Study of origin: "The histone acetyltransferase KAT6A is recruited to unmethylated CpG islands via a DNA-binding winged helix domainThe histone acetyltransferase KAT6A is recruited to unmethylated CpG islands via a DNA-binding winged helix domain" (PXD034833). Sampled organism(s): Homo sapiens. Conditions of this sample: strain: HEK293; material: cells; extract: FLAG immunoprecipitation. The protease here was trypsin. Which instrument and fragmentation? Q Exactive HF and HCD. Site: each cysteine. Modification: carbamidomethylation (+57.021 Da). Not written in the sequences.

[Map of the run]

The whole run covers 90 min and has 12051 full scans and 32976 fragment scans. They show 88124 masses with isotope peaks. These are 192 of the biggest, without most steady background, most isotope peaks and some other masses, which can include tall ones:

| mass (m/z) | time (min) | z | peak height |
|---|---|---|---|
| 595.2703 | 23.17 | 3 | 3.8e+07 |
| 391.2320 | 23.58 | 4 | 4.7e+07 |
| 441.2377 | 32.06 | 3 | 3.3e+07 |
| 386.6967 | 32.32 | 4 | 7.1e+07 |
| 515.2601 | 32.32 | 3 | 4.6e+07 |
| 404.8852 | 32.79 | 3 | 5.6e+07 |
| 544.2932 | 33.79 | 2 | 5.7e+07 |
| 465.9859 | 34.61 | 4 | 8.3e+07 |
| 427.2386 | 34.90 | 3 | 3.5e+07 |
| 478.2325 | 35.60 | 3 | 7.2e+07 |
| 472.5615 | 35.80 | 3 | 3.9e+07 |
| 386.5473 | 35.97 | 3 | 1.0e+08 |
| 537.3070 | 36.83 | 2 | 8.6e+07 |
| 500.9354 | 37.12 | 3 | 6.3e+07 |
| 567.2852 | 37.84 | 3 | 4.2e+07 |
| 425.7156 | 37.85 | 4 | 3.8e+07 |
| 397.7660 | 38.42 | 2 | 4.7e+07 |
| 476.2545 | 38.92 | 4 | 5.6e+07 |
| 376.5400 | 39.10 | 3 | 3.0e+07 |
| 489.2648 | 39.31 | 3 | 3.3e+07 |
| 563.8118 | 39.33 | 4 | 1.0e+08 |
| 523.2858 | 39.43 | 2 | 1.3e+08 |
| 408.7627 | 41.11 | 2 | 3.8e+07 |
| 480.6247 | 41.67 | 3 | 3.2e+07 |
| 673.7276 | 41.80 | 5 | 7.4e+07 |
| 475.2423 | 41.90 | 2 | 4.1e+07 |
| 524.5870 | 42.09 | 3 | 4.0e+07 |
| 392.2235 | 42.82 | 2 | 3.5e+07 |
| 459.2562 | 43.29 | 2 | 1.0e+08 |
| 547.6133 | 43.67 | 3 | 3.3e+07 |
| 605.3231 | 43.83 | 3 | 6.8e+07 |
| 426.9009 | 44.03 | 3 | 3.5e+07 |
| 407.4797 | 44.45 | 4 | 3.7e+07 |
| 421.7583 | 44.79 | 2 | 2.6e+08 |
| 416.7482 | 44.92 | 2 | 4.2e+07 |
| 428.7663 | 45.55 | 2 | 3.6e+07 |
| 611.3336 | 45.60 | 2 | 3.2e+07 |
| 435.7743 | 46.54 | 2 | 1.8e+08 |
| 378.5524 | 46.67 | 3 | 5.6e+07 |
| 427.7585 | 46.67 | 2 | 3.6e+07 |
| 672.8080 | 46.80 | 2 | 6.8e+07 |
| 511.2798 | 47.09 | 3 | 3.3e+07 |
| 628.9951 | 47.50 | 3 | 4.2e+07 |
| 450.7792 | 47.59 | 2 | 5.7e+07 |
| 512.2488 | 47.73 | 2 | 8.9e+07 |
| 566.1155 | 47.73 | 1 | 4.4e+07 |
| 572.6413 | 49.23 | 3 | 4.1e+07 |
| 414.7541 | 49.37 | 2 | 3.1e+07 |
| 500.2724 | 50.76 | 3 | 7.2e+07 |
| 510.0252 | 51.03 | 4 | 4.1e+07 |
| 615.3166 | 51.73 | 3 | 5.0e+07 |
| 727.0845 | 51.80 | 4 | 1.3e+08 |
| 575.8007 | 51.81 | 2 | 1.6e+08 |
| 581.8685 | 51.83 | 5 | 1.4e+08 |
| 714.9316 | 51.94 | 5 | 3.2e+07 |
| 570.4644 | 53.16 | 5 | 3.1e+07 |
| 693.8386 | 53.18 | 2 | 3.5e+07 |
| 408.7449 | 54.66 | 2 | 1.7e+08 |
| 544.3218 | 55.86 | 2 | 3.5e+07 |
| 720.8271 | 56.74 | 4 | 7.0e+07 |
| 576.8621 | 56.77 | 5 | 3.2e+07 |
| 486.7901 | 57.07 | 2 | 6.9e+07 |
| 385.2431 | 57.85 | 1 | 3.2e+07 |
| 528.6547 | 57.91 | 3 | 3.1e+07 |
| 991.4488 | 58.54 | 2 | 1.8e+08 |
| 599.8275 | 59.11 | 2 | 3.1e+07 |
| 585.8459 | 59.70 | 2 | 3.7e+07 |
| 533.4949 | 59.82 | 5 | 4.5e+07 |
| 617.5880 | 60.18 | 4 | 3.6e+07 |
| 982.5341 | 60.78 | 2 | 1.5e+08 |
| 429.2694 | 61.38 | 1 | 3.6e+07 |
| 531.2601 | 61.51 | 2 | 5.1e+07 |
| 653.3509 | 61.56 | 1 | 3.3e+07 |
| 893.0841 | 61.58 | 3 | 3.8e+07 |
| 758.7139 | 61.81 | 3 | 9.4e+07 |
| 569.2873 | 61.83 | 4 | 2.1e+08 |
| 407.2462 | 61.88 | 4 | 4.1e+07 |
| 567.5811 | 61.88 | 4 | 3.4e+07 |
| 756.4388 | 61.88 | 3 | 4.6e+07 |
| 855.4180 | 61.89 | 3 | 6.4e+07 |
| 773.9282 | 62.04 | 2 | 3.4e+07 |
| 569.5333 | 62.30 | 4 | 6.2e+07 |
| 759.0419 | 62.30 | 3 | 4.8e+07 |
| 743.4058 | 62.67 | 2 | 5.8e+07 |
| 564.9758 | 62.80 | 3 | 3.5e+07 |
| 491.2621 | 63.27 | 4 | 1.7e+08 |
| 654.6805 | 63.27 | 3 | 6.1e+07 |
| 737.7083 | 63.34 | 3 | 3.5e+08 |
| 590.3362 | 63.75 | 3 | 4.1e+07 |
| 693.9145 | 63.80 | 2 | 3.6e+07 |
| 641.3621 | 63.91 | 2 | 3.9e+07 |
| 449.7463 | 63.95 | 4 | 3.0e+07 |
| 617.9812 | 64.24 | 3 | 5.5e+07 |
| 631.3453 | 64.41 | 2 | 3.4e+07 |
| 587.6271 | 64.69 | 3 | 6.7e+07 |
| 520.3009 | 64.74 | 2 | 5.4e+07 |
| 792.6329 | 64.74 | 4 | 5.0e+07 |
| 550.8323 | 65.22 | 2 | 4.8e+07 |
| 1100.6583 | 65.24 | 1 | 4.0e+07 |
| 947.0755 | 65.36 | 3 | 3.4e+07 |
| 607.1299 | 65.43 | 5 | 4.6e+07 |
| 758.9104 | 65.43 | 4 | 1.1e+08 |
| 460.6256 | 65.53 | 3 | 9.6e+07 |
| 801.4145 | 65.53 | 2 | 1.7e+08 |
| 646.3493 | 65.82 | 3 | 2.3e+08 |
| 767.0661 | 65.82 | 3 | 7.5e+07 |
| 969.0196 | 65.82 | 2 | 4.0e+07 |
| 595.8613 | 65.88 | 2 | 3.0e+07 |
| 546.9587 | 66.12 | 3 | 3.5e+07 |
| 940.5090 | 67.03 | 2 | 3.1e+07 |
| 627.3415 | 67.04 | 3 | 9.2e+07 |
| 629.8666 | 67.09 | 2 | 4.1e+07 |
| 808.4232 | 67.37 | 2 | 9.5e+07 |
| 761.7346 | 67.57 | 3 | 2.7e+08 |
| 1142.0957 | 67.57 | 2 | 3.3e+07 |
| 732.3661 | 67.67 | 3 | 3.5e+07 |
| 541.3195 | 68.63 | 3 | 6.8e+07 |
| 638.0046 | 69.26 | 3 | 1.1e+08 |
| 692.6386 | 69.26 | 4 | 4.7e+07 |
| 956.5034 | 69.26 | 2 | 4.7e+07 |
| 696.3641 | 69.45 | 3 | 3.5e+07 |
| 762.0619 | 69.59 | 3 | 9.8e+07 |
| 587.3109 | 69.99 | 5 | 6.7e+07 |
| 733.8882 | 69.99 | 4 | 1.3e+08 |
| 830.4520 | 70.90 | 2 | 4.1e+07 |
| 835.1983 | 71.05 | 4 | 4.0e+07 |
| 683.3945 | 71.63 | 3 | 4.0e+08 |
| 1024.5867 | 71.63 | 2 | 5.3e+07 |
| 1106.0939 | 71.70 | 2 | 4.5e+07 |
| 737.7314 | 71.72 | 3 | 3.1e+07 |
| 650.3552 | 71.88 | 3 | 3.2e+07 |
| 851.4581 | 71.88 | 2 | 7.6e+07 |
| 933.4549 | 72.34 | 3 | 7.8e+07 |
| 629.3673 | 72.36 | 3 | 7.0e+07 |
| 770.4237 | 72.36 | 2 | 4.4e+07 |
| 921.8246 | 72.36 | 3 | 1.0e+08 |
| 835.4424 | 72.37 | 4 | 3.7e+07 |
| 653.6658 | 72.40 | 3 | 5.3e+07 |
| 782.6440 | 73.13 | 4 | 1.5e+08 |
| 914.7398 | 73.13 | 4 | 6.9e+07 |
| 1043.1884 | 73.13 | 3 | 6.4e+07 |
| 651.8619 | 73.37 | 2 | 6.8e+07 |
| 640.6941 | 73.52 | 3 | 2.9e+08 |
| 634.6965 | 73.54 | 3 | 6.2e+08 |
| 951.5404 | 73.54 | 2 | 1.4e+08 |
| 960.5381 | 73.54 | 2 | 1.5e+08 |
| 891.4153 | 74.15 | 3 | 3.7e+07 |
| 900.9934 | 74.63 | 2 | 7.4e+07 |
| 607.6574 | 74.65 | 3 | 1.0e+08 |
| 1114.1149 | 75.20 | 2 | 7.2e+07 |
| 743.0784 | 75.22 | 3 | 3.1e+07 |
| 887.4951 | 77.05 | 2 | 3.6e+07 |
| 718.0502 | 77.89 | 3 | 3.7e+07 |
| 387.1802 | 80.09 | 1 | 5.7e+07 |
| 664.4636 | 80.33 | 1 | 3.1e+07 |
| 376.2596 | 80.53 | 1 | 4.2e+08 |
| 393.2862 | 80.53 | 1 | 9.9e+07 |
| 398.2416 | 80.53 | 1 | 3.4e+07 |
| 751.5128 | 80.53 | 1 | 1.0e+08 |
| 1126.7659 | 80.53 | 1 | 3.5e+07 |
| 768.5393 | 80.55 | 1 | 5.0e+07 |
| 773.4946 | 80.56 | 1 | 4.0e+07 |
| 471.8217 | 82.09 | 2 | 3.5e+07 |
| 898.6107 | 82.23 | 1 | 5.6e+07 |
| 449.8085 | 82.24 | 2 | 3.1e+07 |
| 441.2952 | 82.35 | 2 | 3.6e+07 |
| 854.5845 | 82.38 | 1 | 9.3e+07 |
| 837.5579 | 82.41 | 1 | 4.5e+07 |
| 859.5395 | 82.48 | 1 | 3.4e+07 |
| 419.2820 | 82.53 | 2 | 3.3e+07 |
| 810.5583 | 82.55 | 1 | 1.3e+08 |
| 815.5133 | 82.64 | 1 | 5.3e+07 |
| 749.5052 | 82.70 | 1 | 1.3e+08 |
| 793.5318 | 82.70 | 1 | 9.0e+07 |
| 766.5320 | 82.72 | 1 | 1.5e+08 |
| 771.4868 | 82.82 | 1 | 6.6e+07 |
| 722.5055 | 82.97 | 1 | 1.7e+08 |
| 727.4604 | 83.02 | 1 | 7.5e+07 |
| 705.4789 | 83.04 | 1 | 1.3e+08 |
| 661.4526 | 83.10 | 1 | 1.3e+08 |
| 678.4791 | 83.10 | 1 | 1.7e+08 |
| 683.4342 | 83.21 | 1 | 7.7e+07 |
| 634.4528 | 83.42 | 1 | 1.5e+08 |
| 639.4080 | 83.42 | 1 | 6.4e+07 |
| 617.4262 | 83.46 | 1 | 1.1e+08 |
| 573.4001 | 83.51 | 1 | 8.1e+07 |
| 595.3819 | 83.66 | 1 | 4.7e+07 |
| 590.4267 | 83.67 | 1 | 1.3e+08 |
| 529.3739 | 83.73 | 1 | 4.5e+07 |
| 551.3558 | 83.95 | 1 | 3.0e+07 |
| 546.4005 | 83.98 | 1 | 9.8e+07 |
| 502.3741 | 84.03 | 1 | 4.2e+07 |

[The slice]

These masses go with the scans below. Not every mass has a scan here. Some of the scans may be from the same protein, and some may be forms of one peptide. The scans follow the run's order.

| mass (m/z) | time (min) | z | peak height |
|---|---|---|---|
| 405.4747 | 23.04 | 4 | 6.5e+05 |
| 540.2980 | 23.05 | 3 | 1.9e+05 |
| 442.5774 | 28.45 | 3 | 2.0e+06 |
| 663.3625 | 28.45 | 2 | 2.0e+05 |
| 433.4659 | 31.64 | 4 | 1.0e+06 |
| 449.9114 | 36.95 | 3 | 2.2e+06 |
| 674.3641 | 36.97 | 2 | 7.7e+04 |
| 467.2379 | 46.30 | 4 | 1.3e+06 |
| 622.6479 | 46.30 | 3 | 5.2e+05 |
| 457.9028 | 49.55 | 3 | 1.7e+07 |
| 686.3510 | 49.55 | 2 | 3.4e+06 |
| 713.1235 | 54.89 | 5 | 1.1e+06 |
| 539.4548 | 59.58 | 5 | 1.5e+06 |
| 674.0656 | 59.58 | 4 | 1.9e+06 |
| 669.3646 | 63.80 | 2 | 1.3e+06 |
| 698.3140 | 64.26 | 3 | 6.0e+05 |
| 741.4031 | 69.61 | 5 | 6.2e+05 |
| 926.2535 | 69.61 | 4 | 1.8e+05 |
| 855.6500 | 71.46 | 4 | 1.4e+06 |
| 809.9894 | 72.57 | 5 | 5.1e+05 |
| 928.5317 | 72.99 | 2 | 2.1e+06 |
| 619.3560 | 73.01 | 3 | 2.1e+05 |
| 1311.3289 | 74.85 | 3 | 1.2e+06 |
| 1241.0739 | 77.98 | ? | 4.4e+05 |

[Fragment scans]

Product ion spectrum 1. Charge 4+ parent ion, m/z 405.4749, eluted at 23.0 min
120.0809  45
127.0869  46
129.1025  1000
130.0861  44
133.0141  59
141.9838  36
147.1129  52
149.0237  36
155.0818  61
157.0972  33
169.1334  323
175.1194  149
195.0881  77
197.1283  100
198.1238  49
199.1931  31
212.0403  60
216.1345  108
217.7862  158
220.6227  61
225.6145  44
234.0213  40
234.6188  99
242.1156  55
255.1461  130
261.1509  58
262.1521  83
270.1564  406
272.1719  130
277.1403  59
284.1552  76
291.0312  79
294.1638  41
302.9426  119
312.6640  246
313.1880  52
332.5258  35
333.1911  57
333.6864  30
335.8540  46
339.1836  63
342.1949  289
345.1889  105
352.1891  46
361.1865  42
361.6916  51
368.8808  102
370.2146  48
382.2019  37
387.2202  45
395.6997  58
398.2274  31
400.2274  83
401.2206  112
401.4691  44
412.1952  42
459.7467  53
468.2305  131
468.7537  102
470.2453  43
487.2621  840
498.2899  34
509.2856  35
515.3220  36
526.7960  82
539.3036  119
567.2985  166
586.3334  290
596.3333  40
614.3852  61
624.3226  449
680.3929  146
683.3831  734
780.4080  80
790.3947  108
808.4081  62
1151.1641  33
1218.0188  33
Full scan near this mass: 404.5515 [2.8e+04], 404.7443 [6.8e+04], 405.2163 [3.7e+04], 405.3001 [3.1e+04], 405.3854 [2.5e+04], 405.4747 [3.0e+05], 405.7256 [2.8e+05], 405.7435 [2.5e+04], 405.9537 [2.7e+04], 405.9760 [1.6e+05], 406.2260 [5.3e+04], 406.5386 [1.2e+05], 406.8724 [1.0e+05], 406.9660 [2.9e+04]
Sequence: HRSSVGPSKPVSQPR
Posterior probability: 0.99
Source protein: Spindlin-1 (SPIN1, Q9Y657)
Annotated peaks:
127.0869 → int. GP-CO
129.1025 → int. VG-CO
155.0818 → int. GP
157.0972 → int. VG
169.1334 → int. PV-CO
175.1194 → y_1+
197.1283 → int. PV
198.1238 → int. SK-H2O
216.1345 → int. SK
225.6145 → b_4-H2O++
234.6188 → b_4++
242.1156 → int. GPS
255.1461 → y_2-NH3+
272.1719 → y_2+
277.1403 → b_2-NH3+
284.1552 → b_5++
294.1638 → b_2+
312.6640 → b_6++
313.1880 → int. PSK
332.5258 → y_9+++
333.1911 → y_6-H2O++
333.6864 → y_6-NH3++
342.1949 → y_6++
345.1889 → b_10+++
352.1891 → b_7-H2O++
361.1865 → b_7++
395.6997 → b_8-H2O++
400.2274 → y_3+
401.2206 → precursor-NH3++++
401.4691 → precursor-NH3++++ 13C
459.7467 → b_9-H2O++
468.2305 → b_4+
468.7537 → b_9++
487.2621 → y_4+
498.2899 → y_9++
526.7960 → y_10++
539.3036 → a_5+
567.2985 → b_5+
586.3334 → y_5+
624.3226 → b_6+
683.3831 → y_6+
780.4080 → a_8+
790.3947 → b_8-H2O+
808.4081 → b_8+

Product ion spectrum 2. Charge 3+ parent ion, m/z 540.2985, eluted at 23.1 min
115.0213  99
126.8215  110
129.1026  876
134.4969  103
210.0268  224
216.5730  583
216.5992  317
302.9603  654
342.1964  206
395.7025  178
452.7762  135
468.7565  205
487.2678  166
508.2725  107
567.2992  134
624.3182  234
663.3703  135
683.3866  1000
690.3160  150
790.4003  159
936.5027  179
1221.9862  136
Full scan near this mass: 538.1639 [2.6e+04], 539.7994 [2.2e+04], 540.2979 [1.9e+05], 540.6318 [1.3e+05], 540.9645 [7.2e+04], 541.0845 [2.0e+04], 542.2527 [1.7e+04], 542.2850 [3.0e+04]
Same neutral mass as scan 1, at another charge and at about the same time. Recurring here: scan 1's b_5+, b_6+, b_9++, y_4+, y_6+ and y_6++.
Sequence: HRSSVGPSKPVSQPR
Posterior probability: 0.90
Source protein: Spindlin-1 (SPIN1, Q9Y657)
Annotated peaks:
342.1964 → y_6++
395.7025 → b_8-H2O++
468.7565 → b_9++
487.2678 → y_4+
508.2725 → b_10-H2O++
567.2992 → b_5+
624.3182 → b_6+
663.3703 → y_13++
683.3866 → y_6+
790.4003 → b_8-H2O+
936.5027 → b_9+

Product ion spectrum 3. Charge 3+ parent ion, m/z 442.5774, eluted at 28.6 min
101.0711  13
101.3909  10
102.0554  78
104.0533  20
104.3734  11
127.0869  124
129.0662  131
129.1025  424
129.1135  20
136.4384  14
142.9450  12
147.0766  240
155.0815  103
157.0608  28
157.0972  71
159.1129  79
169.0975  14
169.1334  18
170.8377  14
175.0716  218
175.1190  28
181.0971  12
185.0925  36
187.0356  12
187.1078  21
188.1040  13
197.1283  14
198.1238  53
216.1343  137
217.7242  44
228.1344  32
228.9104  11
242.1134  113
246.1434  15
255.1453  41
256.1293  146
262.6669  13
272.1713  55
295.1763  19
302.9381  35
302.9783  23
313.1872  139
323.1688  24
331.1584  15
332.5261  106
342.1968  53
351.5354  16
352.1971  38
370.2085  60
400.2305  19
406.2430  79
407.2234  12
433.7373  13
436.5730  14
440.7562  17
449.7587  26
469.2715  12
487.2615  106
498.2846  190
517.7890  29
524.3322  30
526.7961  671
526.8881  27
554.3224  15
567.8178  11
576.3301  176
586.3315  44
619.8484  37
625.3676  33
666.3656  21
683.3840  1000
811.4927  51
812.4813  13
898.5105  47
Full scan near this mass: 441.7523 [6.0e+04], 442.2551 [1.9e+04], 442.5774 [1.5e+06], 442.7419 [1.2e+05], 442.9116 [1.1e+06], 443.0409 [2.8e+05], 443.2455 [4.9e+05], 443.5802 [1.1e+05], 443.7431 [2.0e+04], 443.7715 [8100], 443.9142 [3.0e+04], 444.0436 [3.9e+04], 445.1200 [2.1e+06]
Compared with scan 1, the neutral mass is about 293.16 Da lighter. Shared peaks include that scan's y_2+, y_3+, y_4+, y_5+, y_6+, y_6++, y_9++ and y_10++. Moved by the same mass: that scan's b_4+ to 175.0716 (b_2+ here), b_6+ to 331.1584 (b_4+ here).
Sequence: SSVGPSKPVSQPR
Posterior probability: 0.99
Source protein: Spindlin-1 (SPIN1, Q9Y657)
Annotated peaks:
101.0711 → Q immonium
127.0869 → int. GP-CO
129.1025 → int. VG-CO
129.1135 → R immonium
147.0766 → a_2+
155.0815 → int. GP
157.0608 → b_2-H2O+
157.0972 → int. VG
159.1129 → int. SV-CO
169.0975 → int. SV-H2O
169.1334 → int. PV-CO
175.0716 → b_2+
175.1190 → y_1+
185.0925 → int. PS
187.1078 → int. SV
197.1283 → int. PV
198.1238 → int. SK-H2O
216.1343 → int. SK
242.1134 → int. GPS
246.1434 → a_3+
255.1453 → y_2-NH3+
256.1293 → b_3-H2O+
272.1713 → y_2+
295.1763 → int. PSK-H2O
313.1872 → int. PSK
331.1584 → b_4+
342.1968 → y_6++
351.5354 → y_10+++
370.2085 → int. GPSK
400.2305 → y_3+
406.2430 → y_7++
436.5730 → precursor-H2O+++
440.7562 → y_8-H2O++
449.7587 → y_8++
487.2615 → y_4+
498.2846 → y_9++
517.7890 → y_10-H2O++
526.7961 → y_10++
567.8178 → y_11-NH3++
576.3301 → y_11++
586.3315 → y_5+
619.8484 → y_12++
683.3840 → y_6+
898.5105 → y_8+

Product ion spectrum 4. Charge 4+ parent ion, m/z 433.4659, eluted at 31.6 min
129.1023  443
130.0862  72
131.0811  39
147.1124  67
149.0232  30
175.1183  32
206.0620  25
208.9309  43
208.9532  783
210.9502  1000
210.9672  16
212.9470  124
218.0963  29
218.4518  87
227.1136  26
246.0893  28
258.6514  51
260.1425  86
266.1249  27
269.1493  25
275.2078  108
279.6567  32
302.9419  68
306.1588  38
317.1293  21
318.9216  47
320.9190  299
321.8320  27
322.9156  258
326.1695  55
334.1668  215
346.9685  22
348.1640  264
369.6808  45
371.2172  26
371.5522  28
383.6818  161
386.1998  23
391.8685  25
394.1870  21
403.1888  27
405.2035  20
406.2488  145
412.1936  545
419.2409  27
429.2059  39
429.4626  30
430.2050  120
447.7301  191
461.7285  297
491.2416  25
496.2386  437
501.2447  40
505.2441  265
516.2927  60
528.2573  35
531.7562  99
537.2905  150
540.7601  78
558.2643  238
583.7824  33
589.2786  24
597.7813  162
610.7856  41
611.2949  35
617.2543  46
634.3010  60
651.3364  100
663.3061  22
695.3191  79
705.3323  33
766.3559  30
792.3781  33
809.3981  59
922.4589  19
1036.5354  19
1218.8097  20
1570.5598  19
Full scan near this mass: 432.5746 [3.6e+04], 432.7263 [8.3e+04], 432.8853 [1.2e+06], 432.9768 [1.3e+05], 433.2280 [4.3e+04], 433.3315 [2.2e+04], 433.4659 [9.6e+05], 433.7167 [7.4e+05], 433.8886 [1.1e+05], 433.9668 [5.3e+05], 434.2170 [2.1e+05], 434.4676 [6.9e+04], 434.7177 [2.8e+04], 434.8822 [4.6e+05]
Sequence: SRADAGHAGVSANMMKK
Posterior probability: 0.99
Source protein: Spindlin-1 (SPIN1, Q9Y657)
Annotated peaks:
129.1023 → y_1-H2O+
130.0862 → y_1-NH3+
147.1124 → y_1+
218.0963 → int. NM-CO
227.1136 → b_2-NH3+
246.0893 → int. NM
260.1425 → int. MK
266.1249 → int. AGH
269.1493 → y_4++
275.2078 → y_2+
317.1293 → int. ANM
326.1695 → y_5++
348.1640 → b_7++
383.6818 → b_8++
391.8685 → y_11+++
403.1888 → b_9-H2O++
405.2035 → y_7++
406.2488 → y_3+
412.1936 → b_9++
429.2059 → precursor-NH3++++
430.2050 → b_4+
461.7285 → b_10++
496.2386 → b_11-H2O++
501.2447 → b_5+
505.2441 → b_11++
531.7562 → b_12-H2O++
537.2905 → y_4+
540.7601 → b_12++
558.2643 → b_6+
589.2786 → b_13-NH3++
597.7813 → b_13++
634.3010 → y_5-NH3+
651.3364 → y_5+
663.3061 → b_14++
695.3191 → b_7+
705.3323 → y_6-NH3+
766.3559 → b_8+
792.3781 → y_7-NH3+
809.3981 → y_7+
922.4589 → b_10+
1036.5354 → y_10+

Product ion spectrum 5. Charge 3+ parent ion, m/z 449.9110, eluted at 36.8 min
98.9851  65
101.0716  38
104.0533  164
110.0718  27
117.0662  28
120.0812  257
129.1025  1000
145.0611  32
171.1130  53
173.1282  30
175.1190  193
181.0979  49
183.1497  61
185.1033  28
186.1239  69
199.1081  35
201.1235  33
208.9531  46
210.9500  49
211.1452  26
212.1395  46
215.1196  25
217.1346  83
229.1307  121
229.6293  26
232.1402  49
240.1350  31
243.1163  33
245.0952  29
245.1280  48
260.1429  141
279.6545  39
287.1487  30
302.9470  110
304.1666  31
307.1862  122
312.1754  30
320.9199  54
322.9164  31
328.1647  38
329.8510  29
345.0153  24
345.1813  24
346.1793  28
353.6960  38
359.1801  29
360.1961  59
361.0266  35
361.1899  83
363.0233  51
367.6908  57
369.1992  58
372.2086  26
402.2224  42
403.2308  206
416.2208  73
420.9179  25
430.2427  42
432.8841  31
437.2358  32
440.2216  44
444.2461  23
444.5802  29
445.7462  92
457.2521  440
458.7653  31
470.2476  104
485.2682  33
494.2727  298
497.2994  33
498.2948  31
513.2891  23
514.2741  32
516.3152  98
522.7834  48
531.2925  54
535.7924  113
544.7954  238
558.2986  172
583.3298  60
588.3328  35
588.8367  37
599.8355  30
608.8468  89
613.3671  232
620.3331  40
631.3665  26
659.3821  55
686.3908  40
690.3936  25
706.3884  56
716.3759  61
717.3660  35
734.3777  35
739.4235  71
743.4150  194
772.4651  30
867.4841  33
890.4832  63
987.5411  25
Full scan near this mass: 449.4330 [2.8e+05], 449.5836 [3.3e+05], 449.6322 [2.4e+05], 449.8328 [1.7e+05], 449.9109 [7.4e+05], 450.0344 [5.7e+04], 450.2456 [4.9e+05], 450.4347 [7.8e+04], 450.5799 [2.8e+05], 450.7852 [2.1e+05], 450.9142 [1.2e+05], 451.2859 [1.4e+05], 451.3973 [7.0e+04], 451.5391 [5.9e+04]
Sequence: MKTPFGKTPGQR
Posterior probability: 0.99
Source protein: Spindlin-1 (SPIN1, Q9Y657)
Annotated peaks:
101.0716 → Q immonium
104.0533 → M immonium
120.0812 → F immonium
171.1130 → int. TP-CO
175.1190 → y_1+
181.0979 → b_3++
186.1239 → int. GK
199.1081 → int. TP
217.1346 → int. PF-CO
229.1307 → y_4++
243.1163 → b_2-NH3+
245.1280 → int. PF
260.1429 → b_2+
279.6545 → y_5++
329.8510 → y_9+++
360.1961 → y_3+
361.1899 → b_3+
372.2086 → y_7++
430.2427 → int. PFGK
437.2358 → b_8-H2O++
440.2216 → y_4-NH3+
445.7462 → y_8++
457.2521 → y_4+
485.2682 → y_9-H2O++
494.2727 → y_9++
514.2741 → b_10-H2O++
531.2925 → int. PFGKT
535.7924 → y_10-H2O++
544.7954 → y_10++
558.2986 → y_5+
599.8355 → y_11-H2O++
608.8468 → y_11++
686.3908 → y_6+
743.4150 → y_7+
890.4832 → y_8+
987.5411 → y_9+

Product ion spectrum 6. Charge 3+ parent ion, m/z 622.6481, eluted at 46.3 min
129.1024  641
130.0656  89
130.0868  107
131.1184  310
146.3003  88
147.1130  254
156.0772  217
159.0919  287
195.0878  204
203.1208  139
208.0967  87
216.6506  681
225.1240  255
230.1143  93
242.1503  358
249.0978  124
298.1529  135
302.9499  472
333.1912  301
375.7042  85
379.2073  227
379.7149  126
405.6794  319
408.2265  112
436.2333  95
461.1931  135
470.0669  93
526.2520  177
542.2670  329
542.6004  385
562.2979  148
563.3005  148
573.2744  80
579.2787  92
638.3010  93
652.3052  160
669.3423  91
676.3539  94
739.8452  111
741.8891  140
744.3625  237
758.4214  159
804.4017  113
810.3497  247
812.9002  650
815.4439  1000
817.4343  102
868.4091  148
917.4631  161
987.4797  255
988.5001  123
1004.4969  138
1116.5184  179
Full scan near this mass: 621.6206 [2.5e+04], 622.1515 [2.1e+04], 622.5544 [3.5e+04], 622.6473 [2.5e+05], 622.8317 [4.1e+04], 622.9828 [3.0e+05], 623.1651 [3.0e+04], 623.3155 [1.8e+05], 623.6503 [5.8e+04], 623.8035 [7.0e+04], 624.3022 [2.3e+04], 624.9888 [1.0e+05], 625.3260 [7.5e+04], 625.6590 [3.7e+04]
Sequence: IQHGWKEGN[+0.9840]GPVTQWK
Posterior probability: 0.98
Source protein: Spindlin-1 (SPIN1, Q9Y657)
Annotated peaks:
129.1024 → y_1-H2O+
130.0868 → y_1-NH3+
147.1130 → y_1+
159.0919 → W immonium
195.0878 → int. HG
225.1240 → b_2-NH3+
230.1143 → int. TQ
242.1503 → b_2+
333.1912 → y_2+
375.7042 → b_6++
379.2073 → b_3+
379.7149 → y_6++
408.2265 → y_7++
436.2333 → b_4+
526.2520 → b_9++
542.2670 → y_14+++
542.6004 → y_14+++ 13C
562.2979 → y_4+
744.3625 → y_13++
758.4214 → y_6+
812.9002 → y_14++
815.4439 → y_7+
868.4091 → y_15-NH3++
987.4797 → y_9+
1116.5184 → y_10+

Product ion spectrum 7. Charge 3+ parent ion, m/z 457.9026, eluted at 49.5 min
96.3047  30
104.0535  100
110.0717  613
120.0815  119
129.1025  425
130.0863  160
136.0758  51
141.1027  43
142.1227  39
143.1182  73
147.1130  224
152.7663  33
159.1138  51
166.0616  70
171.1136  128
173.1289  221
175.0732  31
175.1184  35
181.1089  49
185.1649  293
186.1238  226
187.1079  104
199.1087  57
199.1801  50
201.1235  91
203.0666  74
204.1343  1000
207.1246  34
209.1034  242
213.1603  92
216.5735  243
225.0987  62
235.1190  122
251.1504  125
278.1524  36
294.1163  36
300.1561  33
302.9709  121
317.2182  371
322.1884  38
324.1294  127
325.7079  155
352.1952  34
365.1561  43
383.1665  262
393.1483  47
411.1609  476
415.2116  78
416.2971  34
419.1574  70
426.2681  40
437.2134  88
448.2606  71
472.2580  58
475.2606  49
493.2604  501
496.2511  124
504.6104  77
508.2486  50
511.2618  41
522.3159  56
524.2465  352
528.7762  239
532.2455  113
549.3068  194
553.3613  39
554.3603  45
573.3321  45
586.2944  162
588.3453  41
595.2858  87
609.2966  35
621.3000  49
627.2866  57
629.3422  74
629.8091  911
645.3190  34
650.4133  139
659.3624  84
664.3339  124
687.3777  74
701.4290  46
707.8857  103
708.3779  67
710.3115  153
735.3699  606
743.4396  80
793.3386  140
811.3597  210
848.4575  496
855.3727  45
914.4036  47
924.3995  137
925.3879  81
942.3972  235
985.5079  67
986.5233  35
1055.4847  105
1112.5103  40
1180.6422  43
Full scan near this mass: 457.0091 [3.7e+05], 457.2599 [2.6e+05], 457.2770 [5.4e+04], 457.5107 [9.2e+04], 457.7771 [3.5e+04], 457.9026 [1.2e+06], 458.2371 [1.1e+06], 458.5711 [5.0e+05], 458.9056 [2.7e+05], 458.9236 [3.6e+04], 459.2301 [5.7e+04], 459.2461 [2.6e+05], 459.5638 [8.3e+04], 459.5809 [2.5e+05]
Sequence: ISDAHLADTMIGK
Posterior probability: 0.99
Source protein: Spindlin-1 (SPIN1, Q9Y657)
Annotated peaks:
104.0535 → M immonium
110.0717 → H immonium
129.1025 → y_1-H2O+
130.0863 → y_1-NH3+
143.1182 → int. IG-CO
147.1130 → y_1+
159.1138 → y_3++
171.1136 → int. IG
173.1289 → a_2+
175.0732 → int. SD-CO
181.1089 → int. AH-CO
186.1238 → y_2-H2O+
187.1079 → y_2-NH3+
201.1235 → b_2+
203.0666 → int. SD
204.1343 → y_2+
209.1034 → int. AH
251.1504 → int. HL
300.1561 → int. LAD
317.2182 → y_3+
322.1884 → int. AHL
324.1294 → int. DAH
411.1609 → int. SDAH
419.1574 → int. ADTM
437.2134 → int. DAHL
448.2606 → y_4+
493.2604 → y_9++
496.2511 → a_5+
524.2465 → b_5+
528.7762 → y_10++
549.3068 → y_5+
586.2944 → y_11++
621.3000 → y_12-NH3++
629.8091 → y_12++
664.3339 → y_6+
735.3699 → y_7+
848.4575 → y_8+
985.5079 → y_9+
1055.4847 → b_10+

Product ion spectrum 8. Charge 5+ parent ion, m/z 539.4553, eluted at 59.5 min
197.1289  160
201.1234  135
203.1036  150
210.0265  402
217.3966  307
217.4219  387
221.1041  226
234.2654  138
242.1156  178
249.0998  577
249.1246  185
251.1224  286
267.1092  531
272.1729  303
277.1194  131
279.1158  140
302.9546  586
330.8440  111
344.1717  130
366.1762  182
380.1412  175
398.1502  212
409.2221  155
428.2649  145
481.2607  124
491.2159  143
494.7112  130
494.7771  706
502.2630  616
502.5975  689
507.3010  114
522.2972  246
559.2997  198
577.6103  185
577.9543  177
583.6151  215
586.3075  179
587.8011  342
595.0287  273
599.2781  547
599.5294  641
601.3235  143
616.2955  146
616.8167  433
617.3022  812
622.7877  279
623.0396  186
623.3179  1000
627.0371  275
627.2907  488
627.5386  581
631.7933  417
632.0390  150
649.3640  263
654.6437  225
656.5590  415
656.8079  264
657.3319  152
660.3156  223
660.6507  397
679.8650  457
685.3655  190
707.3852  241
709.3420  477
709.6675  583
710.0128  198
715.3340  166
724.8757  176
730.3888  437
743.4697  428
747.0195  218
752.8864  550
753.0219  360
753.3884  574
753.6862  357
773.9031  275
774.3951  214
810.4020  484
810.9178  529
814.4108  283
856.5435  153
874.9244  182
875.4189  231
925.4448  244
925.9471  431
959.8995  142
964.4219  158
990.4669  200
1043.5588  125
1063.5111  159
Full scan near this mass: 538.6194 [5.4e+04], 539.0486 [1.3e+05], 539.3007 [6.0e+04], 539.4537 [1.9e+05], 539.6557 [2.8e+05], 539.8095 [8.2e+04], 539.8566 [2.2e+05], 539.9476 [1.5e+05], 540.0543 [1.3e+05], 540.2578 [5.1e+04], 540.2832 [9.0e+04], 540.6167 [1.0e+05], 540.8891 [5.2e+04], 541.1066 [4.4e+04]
Sequence: AVEHMFETEDGSKDEWRGMVLAR
Posterior probability: 0.90
Source protein: Spindlin-1 (SPIN1, Q9Y657)
Annotated peaks:
366.1762 → int. VEH
380.1412 → int. EHM-H2O
398.1502 → int. EHM
494.7771 → y_8++
502.2630 → y_13+++
502.5975 → y_13+++ 13C
559.2997 → y_9++
583.6151 → y_15+++
616.8167 → y_10++
617.3022 → y_16+++
660.3156 → y_17+++
660.6507 → y_17+++ 13C
709.3420 → y_18+++
715.3340 → b_6+
752.8864 → y_13++
753.0219 → y_19+++
753.3884 → y_13++ 13C
810.4020 → y_14++
874.9244 → y_15++
875.4189 → y_15++ 13C
925.4448 → y_16++
925.9471 → y_16++ 13C
1063.5111 → y_18++

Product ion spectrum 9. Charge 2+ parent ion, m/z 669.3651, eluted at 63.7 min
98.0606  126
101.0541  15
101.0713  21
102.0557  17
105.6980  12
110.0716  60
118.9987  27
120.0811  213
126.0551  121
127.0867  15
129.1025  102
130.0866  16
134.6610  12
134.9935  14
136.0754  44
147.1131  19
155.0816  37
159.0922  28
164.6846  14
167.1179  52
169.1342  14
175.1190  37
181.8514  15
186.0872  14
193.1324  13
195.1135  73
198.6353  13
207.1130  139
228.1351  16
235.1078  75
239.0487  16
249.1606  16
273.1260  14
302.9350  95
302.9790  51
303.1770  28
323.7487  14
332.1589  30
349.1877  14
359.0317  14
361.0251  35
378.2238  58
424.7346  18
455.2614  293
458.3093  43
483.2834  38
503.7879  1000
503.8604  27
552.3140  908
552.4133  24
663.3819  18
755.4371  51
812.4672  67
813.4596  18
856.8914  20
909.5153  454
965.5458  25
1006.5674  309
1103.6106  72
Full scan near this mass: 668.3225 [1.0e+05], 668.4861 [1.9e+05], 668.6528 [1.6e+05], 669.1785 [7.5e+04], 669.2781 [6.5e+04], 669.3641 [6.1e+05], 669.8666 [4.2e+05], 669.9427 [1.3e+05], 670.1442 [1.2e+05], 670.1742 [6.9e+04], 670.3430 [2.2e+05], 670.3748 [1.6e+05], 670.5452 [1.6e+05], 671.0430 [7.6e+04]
Sequence: SFPPPGPAEGLLR
Posterior probability: 0.99
Source protein: Methylosome subunit pICln (CLNS1A, P54105)
Annotated peaks:
102.0557 → E immonium
120.0811 → F immonium
127.0867 → int. PG-CO
155.0816 → int. PG
167.1179 → int. PP-CO
175.1190 → y_1+
195.1135 → int. PP
207.1130 → a_2+
235.1078 → b_2+
332.1589 → b_3+
349.1877 → int. PPPG
378.2238 → y_7++
455.2614 → y_9++
458.3093 → y_4+
503.7879 → y_10++
552.3140 → y_11++
755.4371 → y_7+
812.4672 → y_8+
909.5153 → y_9+
1006.5674 → y_10+
1103.6106 → y_11+

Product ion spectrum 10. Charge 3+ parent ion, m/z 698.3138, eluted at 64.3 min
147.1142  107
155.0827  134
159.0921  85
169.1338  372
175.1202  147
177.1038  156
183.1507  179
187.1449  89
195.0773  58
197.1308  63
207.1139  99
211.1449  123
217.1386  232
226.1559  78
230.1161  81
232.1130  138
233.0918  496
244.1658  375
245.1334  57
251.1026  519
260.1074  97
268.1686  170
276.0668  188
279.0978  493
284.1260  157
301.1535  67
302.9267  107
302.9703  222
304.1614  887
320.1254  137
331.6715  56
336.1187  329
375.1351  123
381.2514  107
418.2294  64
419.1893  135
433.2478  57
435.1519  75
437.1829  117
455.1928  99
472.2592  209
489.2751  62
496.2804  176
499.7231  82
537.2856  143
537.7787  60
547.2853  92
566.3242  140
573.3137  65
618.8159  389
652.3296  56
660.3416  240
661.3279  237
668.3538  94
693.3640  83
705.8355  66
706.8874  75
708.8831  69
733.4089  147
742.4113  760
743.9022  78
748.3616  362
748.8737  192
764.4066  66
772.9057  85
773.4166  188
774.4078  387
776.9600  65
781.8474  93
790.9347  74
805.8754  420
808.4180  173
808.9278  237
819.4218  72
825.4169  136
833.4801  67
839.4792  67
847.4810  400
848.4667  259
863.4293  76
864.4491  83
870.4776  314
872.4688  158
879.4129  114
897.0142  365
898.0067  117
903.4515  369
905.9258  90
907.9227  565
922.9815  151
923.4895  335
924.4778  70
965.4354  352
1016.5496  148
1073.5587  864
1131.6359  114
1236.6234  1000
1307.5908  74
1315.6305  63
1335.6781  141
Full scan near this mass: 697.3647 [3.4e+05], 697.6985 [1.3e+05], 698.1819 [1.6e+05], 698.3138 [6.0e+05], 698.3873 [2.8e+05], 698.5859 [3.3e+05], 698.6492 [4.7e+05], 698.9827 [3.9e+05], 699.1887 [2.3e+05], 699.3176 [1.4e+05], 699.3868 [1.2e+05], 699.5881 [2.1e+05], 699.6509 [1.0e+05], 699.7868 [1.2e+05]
Sequence: YDGFDCVYGLELNKDER
Posterior probability: 0.99
Source protein: Spindlin-1 (SPIN1, Q9Y657)
Annotated peaks:
175.1202 → y_1+
232.1130 → int. CV-CO
251.1026 → a_2+
260.1074 → int. CV
276.0668 → int. DC
279.0978 → b_2+
304.1614 → y_2+
320.1254 → int. DGF
336.1187 → b_3+
375.1351 → int. DCV
419.1893 → y_3+
433.2478 → int. VYGL
435.1519 → int. DGFD
537.2856 → y_9++
547.2853 → y_4+
618.8159 → y_10++
661.3279 → y_5+
668.3538 → y_11++
748.3616 → y_12++
774.4078 → y_6+
805.8754 → y_13++
879.4129 → y_14++
903.4515 → y_7+
907.9227 → y_15++
965.4354 → y_16++
1016.5496 → y_8+
1073.5587 → y_9+
1236.6234 → y_10+
1335.6781 → y_11+

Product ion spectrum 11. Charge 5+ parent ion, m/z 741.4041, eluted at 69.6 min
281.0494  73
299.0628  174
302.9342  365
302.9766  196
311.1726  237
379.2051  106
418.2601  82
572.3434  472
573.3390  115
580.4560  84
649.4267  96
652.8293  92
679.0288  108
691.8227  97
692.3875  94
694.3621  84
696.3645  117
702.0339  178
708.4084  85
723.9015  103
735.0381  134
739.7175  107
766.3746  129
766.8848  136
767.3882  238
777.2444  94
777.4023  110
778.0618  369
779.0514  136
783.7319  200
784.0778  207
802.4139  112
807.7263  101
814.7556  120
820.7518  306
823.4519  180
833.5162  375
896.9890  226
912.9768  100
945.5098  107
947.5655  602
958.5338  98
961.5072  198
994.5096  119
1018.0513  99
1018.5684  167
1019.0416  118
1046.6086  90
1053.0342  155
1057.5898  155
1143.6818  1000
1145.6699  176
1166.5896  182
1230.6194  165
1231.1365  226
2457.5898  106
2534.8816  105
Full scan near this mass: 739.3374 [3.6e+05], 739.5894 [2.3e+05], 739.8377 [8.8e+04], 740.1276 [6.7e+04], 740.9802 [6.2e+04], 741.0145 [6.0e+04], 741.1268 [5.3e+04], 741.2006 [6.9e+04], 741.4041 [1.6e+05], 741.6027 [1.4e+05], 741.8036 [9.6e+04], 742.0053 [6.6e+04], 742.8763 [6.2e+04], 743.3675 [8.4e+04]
Sequence: IQHGWKEGNGPVTQWKGTVLDQVPVNPSLYLIK via the M+1 peak
Posterior probability: 0.90
Source protein: Spindlin-1 (SPIN1, Q9Y657)
Annotated peaks:
311.1726 → int. PVN
379.2051 → b_3+
572.3434 → y_10++
649.4267 → y_5+
702.0339 → b_19+++
739.7175 → b_20+++
766.8848 → b_14++
767.3882 → b_14++ 13C
778.0618 → b_21+++
820.7518 → b_22+++
833.5162 → y_7+
947.5655 → y_8+
994.5096 → b_18-NH3++
1046.6086 → y_9+
1143.6818 → y_10+
1166.5896 → b_21++
1230.6194 → b_22++

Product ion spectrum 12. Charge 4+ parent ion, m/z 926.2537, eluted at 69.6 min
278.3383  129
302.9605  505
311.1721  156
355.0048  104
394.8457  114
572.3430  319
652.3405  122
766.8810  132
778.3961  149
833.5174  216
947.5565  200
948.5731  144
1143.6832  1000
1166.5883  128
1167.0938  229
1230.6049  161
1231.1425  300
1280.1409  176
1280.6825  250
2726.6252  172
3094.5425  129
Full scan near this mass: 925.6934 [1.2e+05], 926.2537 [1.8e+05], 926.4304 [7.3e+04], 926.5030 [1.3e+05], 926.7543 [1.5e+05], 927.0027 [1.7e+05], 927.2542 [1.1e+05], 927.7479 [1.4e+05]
Sequence: IQHGWKEGNGPVTQWKGTVLDQVPVNPSLYLIK
Posterior probability: 0.60
Source protein: Spindlin-1 (SPIN1, Q9Y657), if the peptide is right
Annotated peaks:
311.1721 → int. PVN
572.3430 → y_10++
652.3405 → b_12++
766.8810 → b_14++
833.5174 → y_7+
947.5565 → y_8+
1143.6832 → y_10+
1166.5883 → b_21++
1167.0938 → b_21++ 13C
1230.6049 → b_22++
1280.1409 → b_23++

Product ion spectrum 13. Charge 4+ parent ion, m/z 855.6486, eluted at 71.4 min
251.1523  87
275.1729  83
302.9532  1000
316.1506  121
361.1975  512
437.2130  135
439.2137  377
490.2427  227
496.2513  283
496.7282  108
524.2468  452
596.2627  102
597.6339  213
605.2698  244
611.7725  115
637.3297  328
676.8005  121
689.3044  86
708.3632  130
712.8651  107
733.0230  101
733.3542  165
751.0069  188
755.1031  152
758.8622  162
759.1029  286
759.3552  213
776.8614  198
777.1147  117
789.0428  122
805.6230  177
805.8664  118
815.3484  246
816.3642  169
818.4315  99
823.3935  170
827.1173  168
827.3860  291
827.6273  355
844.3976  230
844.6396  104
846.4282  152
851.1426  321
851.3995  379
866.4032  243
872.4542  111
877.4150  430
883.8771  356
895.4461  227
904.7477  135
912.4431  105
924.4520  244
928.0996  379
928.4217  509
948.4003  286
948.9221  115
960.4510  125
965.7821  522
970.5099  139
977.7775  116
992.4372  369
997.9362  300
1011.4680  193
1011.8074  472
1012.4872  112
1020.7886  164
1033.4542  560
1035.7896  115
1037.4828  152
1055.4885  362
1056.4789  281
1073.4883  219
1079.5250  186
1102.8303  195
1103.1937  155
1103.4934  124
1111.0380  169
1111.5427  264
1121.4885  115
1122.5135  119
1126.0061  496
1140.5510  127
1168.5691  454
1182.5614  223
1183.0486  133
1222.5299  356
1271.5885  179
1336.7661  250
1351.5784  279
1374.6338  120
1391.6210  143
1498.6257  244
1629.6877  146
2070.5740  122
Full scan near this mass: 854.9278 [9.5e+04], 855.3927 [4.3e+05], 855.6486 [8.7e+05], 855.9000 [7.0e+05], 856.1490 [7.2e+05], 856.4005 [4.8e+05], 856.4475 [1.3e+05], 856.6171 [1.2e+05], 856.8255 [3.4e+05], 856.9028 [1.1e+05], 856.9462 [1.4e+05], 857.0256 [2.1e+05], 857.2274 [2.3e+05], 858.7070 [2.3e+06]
Sequence: ISDAHLADTMIGKAVEHMFETEDGSKDEWR via the M+1 peak
Posterior probability: 0.99
Source protein: Spindlin-1 (SPIN1, Q9Y657)
Annotated peaks:
251.1523 → int. HL
316.1506 → b_3+
361.1975 → y_2+
437.2130 → int. DAHL
439.2137 → y_7++
490.2427 → y_3+
496.2513 → a_5+
496.7282 → y_8++
524.2468 → b_5+
605.2698 → y_4+
611.7725 → y_10++
637.3297 → b_6+
689.3044 → y_17+++
708.3632 → b_7+
712.8651 → b_14++
733.0230 → b_20+++
733.3542 → y_5+
751.0069 → y_19+++
815.3484 → y_13++
823.3935 → b_8+
851.1426 → precursor-NH3++++
851.3995 → precursor-NH3++++ 13C
877.4150 → y_7+
883.8771 → y_14++
895.4461 → b_17++
924.4520 → b_9+
928.0996 → y_24+++
948.4003 → y_15++
965.7821 → y_25+++
992.4372 → y_8+
997.9362 → y_16++
1011.4680 → y_26+++
1011.8074 → y_26+++ 13C
1033.4542 → y_17++
1037.4828 → b_10-H2O+
1055.4885 → b_10+
1073.4883 → y_28+++
1103.4934 → y_9-H2O+
1121.4885 → y_9+
1126.0061 → y_19++
1140.5510 → b_21-H2O++
1168.5691 → b_11+
1182.5614 → y_20++
1222.5299 → y_10+
1271.5885 → b_23++
1351.5784 → y_11+
1391.6210 → y_24++
1498.6257 → y_12+
1629.6877 → y_13+

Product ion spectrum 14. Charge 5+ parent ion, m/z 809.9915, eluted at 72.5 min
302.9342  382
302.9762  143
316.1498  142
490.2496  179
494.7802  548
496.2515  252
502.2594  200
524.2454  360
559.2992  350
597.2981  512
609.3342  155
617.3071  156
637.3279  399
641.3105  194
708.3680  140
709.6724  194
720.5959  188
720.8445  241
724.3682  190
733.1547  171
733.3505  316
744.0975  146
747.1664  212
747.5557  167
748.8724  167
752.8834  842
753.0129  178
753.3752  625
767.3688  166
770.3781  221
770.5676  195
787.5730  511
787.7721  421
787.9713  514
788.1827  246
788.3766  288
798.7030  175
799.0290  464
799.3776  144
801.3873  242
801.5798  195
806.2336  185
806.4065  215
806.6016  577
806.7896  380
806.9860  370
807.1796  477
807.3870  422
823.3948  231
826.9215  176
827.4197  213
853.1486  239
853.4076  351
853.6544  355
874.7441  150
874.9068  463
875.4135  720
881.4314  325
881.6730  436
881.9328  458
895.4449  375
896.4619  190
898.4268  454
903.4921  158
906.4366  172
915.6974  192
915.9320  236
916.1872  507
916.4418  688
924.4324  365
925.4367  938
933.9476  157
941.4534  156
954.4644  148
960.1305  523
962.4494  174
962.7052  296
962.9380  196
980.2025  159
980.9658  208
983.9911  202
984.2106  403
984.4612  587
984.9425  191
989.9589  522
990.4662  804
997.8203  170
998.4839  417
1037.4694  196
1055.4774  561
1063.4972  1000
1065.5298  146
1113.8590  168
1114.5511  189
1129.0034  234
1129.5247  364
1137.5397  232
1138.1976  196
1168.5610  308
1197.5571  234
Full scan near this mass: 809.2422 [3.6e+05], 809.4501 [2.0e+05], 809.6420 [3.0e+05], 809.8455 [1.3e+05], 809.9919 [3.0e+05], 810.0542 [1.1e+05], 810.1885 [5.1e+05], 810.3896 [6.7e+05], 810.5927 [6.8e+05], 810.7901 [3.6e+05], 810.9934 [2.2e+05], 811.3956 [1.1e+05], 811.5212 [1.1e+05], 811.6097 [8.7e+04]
Against scan 8, this peptide measures about 1352.68 Da heavier. The peaks in common include that scan's y_9++, y_13++, y_13+++, y_15++, y_16++, y_16+++, y_18++ and y_19+++.
Sequence: ISDAHLADTMIGKAVEHMFETEDGSKDEWRGMVLAR
Posterior probability: 0.99
Source protein: Spindlin-1 (SPIN1, Q9Y657)
Annotated peaks:
316.1498 → b_3+
494.7802 → y_8++
496.2515 → a_5+
502.2594 → y_13+++
524.2454 → b_5+
559.2992 → y_9++
597.2981 → b_17+++
609.3342 → a_6+
617.3071 → y_16+++
637.3279 → b_6+
708.3680 → b_7+
724.3682 → y_12++
752.8834 → y_13++
753.0129 → y_19+++
798.7030 → y_20+++
801.3873 → y_14-H2O++
823.3948 → b_8+
826.9215 → b_16++
827.4197 → b_16++ 13C
874.7441 → y_22+++
874.9068 → y_15++
875.4135 → y_15++ 13C
895.4449 → b_17++
898.4268 → y_23+++
906.4366 → b_9-H2O+
916.4418 → y_16-H2O++
924.4324 → b_9+
925.4367 → y_16++
960.1305 → y_25+++
980.9658 → y_17-H2O++
989.9589 → y_17++
990.4662 → y_17++ 13C
997.8203 → y_26+++
1037.4694 → b_10-H2O+
1055.4774 → b_10+
1063.4972 → y_18++
1129.0034 → y_19++
1168.5610 → b_11+
1197.5571 → y_20++

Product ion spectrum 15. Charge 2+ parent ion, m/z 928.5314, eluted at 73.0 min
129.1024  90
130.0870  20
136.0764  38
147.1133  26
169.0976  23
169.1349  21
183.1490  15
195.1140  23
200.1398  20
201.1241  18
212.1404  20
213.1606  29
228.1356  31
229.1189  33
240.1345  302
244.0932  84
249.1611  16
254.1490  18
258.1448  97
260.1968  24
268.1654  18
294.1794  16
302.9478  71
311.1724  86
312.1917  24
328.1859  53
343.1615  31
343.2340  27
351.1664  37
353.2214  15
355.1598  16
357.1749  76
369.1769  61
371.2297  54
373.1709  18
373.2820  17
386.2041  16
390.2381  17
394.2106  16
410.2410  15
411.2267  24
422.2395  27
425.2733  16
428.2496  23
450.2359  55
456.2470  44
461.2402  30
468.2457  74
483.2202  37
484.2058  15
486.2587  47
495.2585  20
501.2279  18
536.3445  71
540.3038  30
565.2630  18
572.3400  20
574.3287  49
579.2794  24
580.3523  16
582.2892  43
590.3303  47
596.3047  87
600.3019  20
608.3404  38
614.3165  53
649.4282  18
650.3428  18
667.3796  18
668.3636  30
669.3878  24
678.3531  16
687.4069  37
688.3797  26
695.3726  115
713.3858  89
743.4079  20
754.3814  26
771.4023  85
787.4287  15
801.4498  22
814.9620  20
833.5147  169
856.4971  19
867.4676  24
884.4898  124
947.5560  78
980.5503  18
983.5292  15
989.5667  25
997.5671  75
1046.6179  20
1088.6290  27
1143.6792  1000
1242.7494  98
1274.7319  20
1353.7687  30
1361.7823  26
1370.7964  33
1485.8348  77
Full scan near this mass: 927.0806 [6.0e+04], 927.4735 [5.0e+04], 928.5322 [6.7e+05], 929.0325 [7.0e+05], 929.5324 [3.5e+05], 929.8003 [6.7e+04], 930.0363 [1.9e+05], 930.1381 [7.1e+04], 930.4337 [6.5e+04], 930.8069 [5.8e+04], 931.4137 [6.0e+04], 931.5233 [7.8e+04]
Sequence: GTVLDQVPVNPSLYLIK
Posterior probability: 0.99
Source protein: Spindlin-1 (SPIN1, Q9Y657) (or a close relative)
Annotated peaks:
129.1024 → y_1-H2O+
130.0870 → y_1-NH3+
136.0764 → Y immonium
147.1133 → y_1+
200.1398 → int. QV-CO
201.1241 → int. TV
213.1606 → int. VL
228.1356 → int. QV
229.1189 → int. LD
240.1345 → b_3-H2O+
244.0932 → int. DQ
258.1448 → b_3+
260.1968 → y_2+
311.1724 → int. PVN
328.1859 → int. VLD
343.1615 → int. DQV
343.2340 → a_4+
353.2214 → b_4-H2O+
357.1749 → int. LDQ
371.2297 → b_4+
373.2820 → y_3+
390.2381 → int. LYL
410.2410 → int. VPVN
456.2470 → int. VLDQ
461.2402 → int. PSLY
468.2457 → b_5-H2O+
486.2587 → b_5+
495.2585 → int. PVNPS
536.3445 → y_4+
572.3400 → y_10++
574.3287 → int. PSLYL
596.3047 → b_6-H2O+
608.3404 → int. PVNPSL
614.3165 → b_6+
649.4282 → y_5+
687.4069 → int. PSLYLI
695.3726 → b_7-H2O+
713.3858 → b_7+
833.5147 → y_7+
947.5560 → y_8+
1046.6179 → y_9+
1143.6792 → y_10+
1242.7494 → y_11+
1353.7687 → y_12-NH3+
1370.7964 → y_12+
1485.8348 → y_13+

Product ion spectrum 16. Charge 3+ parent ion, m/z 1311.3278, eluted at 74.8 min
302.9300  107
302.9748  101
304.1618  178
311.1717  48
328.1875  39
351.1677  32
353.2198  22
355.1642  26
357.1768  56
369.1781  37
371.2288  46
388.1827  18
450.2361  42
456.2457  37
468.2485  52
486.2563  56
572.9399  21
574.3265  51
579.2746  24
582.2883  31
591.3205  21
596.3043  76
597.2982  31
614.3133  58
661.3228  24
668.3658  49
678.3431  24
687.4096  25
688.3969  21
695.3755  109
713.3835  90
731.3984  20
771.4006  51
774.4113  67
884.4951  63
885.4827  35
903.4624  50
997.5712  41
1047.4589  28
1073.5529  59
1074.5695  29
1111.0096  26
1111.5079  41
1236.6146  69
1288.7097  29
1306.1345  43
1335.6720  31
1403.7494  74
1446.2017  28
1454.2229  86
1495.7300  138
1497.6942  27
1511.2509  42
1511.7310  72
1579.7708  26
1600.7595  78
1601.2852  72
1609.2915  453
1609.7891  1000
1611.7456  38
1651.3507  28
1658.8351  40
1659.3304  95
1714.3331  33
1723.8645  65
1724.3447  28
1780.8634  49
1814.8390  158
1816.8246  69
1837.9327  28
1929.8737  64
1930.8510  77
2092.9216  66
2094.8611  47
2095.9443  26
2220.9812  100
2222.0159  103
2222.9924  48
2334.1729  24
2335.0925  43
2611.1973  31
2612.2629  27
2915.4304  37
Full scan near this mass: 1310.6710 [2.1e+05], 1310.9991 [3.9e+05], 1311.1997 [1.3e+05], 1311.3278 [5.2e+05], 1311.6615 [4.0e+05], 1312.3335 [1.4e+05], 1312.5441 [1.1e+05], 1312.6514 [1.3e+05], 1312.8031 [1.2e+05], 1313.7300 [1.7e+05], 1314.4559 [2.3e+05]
Sequence: GTVLDQVPVN[+0.9840]PSLYLIKYDGFDCVYGLELNKDER via the M+1 peak
Posterior probability: 0.60
Other contenders: GTVLDQVPVNPSLYLIKYDGFDCVYGLELNKDER via the M+2 peak - 0.30
Either deamidation, or the instrument picked a heavier isotope.
Source protein: Spindlin-1 (SPIN1, Q9Y657)
Annotated peaks for the leading candidate:
304.1618 → y_2+
328.1875 → int. VLD
353.2198 → b_4-H2O+
357.1768 → int. LDQ
371.2288 → b_4+
456.2457 → int. VLDQ
468.2485 → b_5-H2O+
486.2563 → b_5+
574.3265 → int. PSLYL
596.3043 → b_6-H2O+
597.2982 → b_6-NH3+
614.3133 → b_6+
661.3228 → y_5+
687.4096 → int. PSLYLI
695.3755 → b_7-H2O+
713.3835 → b_7+
774.4113 → y_6+
903.4624 → y_7+
1073.5529 → y_9+
1111.0096 → y_18++
1111.5079 → y_18++ 13C
1236.6146 → y_10+
1335.6720 → y_11+
1454.2229 → y_24++
1495.7300 → y_12+
1511.7310 → y_25++
1600.7595 → y_27-H2O++
1601.2852 → y_27-NH3++
1609.7891 → y_27++
1659.3304 → y_28++
1714.3331 → y_29-H2O++
1780.8634 → y_30++
1814.8390 → y_15+
1929.8737 → y_16+
2092.9216 → y_17+
2220.9812 → y_18+
2915.4304 → b_26+

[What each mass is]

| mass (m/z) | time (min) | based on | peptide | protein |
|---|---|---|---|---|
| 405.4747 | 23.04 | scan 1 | HRSSVGPSKPVSQPR | SPIN1 |
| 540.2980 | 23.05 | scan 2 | HRSSVGPSKPVSQPR | SPIN1 |
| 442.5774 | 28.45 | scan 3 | SSVGPSKPVSQPR | SPIN1 |
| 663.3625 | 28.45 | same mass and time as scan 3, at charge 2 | SSVGPSKPVSQPR | SPIN1 |
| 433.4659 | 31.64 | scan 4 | SRADAGHAGVSANMMKK | SPIN1 |
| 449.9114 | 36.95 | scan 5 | MKTPFGKTPGQR | SPIN1 |
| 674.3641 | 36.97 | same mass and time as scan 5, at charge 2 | MKTPFGKTPGQR | SPIN1 |
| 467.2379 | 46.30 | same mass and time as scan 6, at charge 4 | IQHGWKEGN[+0.9840]GPVTQWK | SPIN1 |
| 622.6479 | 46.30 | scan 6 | IQHGWKEGN[+0.9840]GPVTQWK | SPIN1 |
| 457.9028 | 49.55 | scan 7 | ISDAHLADTMIGK | SPIN1 |
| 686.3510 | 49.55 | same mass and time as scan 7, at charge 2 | ISDAHLADTMIGK | SPIN1 |
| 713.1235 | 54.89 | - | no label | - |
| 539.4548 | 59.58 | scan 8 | AVEHMFETEDGSKDEWRGMVLAR | SPIN1 |
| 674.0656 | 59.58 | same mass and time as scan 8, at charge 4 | AVEHMFETEDGSKDEWRGMVLAR | SPIN1 |
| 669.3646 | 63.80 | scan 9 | SFPPPGPAEGLLR | CLNS1A |
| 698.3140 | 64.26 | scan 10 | YDGFDCVYGLELNKDER | SPIN1 |
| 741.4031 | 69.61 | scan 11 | IQHGWKEGNGPVTQWKGTVLDQVPVNPSLYLIK via the M+1 peak | SPIN1 |
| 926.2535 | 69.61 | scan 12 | IQHGWKEGNGPVTQWKGTVLDQVPVNPSLYLIK (uncertain) | SPIN1, if the peptide is right |
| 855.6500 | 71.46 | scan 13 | ISDAHLADTMIGKAVEHMFETEDGSKDEWR via the M+1 peak | SPIN1 |
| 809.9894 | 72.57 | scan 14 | ISDAHLADTMIGKAVEHMFETEDGSKDEWRGMVLAR | SPIN1 |
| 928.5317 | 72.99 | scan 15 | GTVLDQVPVNPSLYLIK | SPIN1 (or a close relative) |
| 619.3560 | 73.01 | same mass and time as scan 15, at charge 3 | GTVLDQVPVNPSLYLIK | SPIN1 (or a close relative) |
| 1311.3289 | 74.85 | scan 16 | GTVLDQVPVN[+0.9840]PSLYLIKYDGFDCVYGLELNKDER via the M+1 peak (uncertain) | SPIN1 |
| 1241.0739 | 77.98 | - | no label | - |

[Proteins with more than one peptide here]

- Scans 1, 2, 3, 4, 5, 6, 7, 8, 10, 11, 13, 14, 15 and 16: 13 peptides of Spindlin-1 (SPIN1, Q9Y657). These scans cover residues 1-29, 36-50, 58-107 and 123-158 of its 262 residues. 1 of the peptides could also come from a close relative. Scan 12 may belong here too.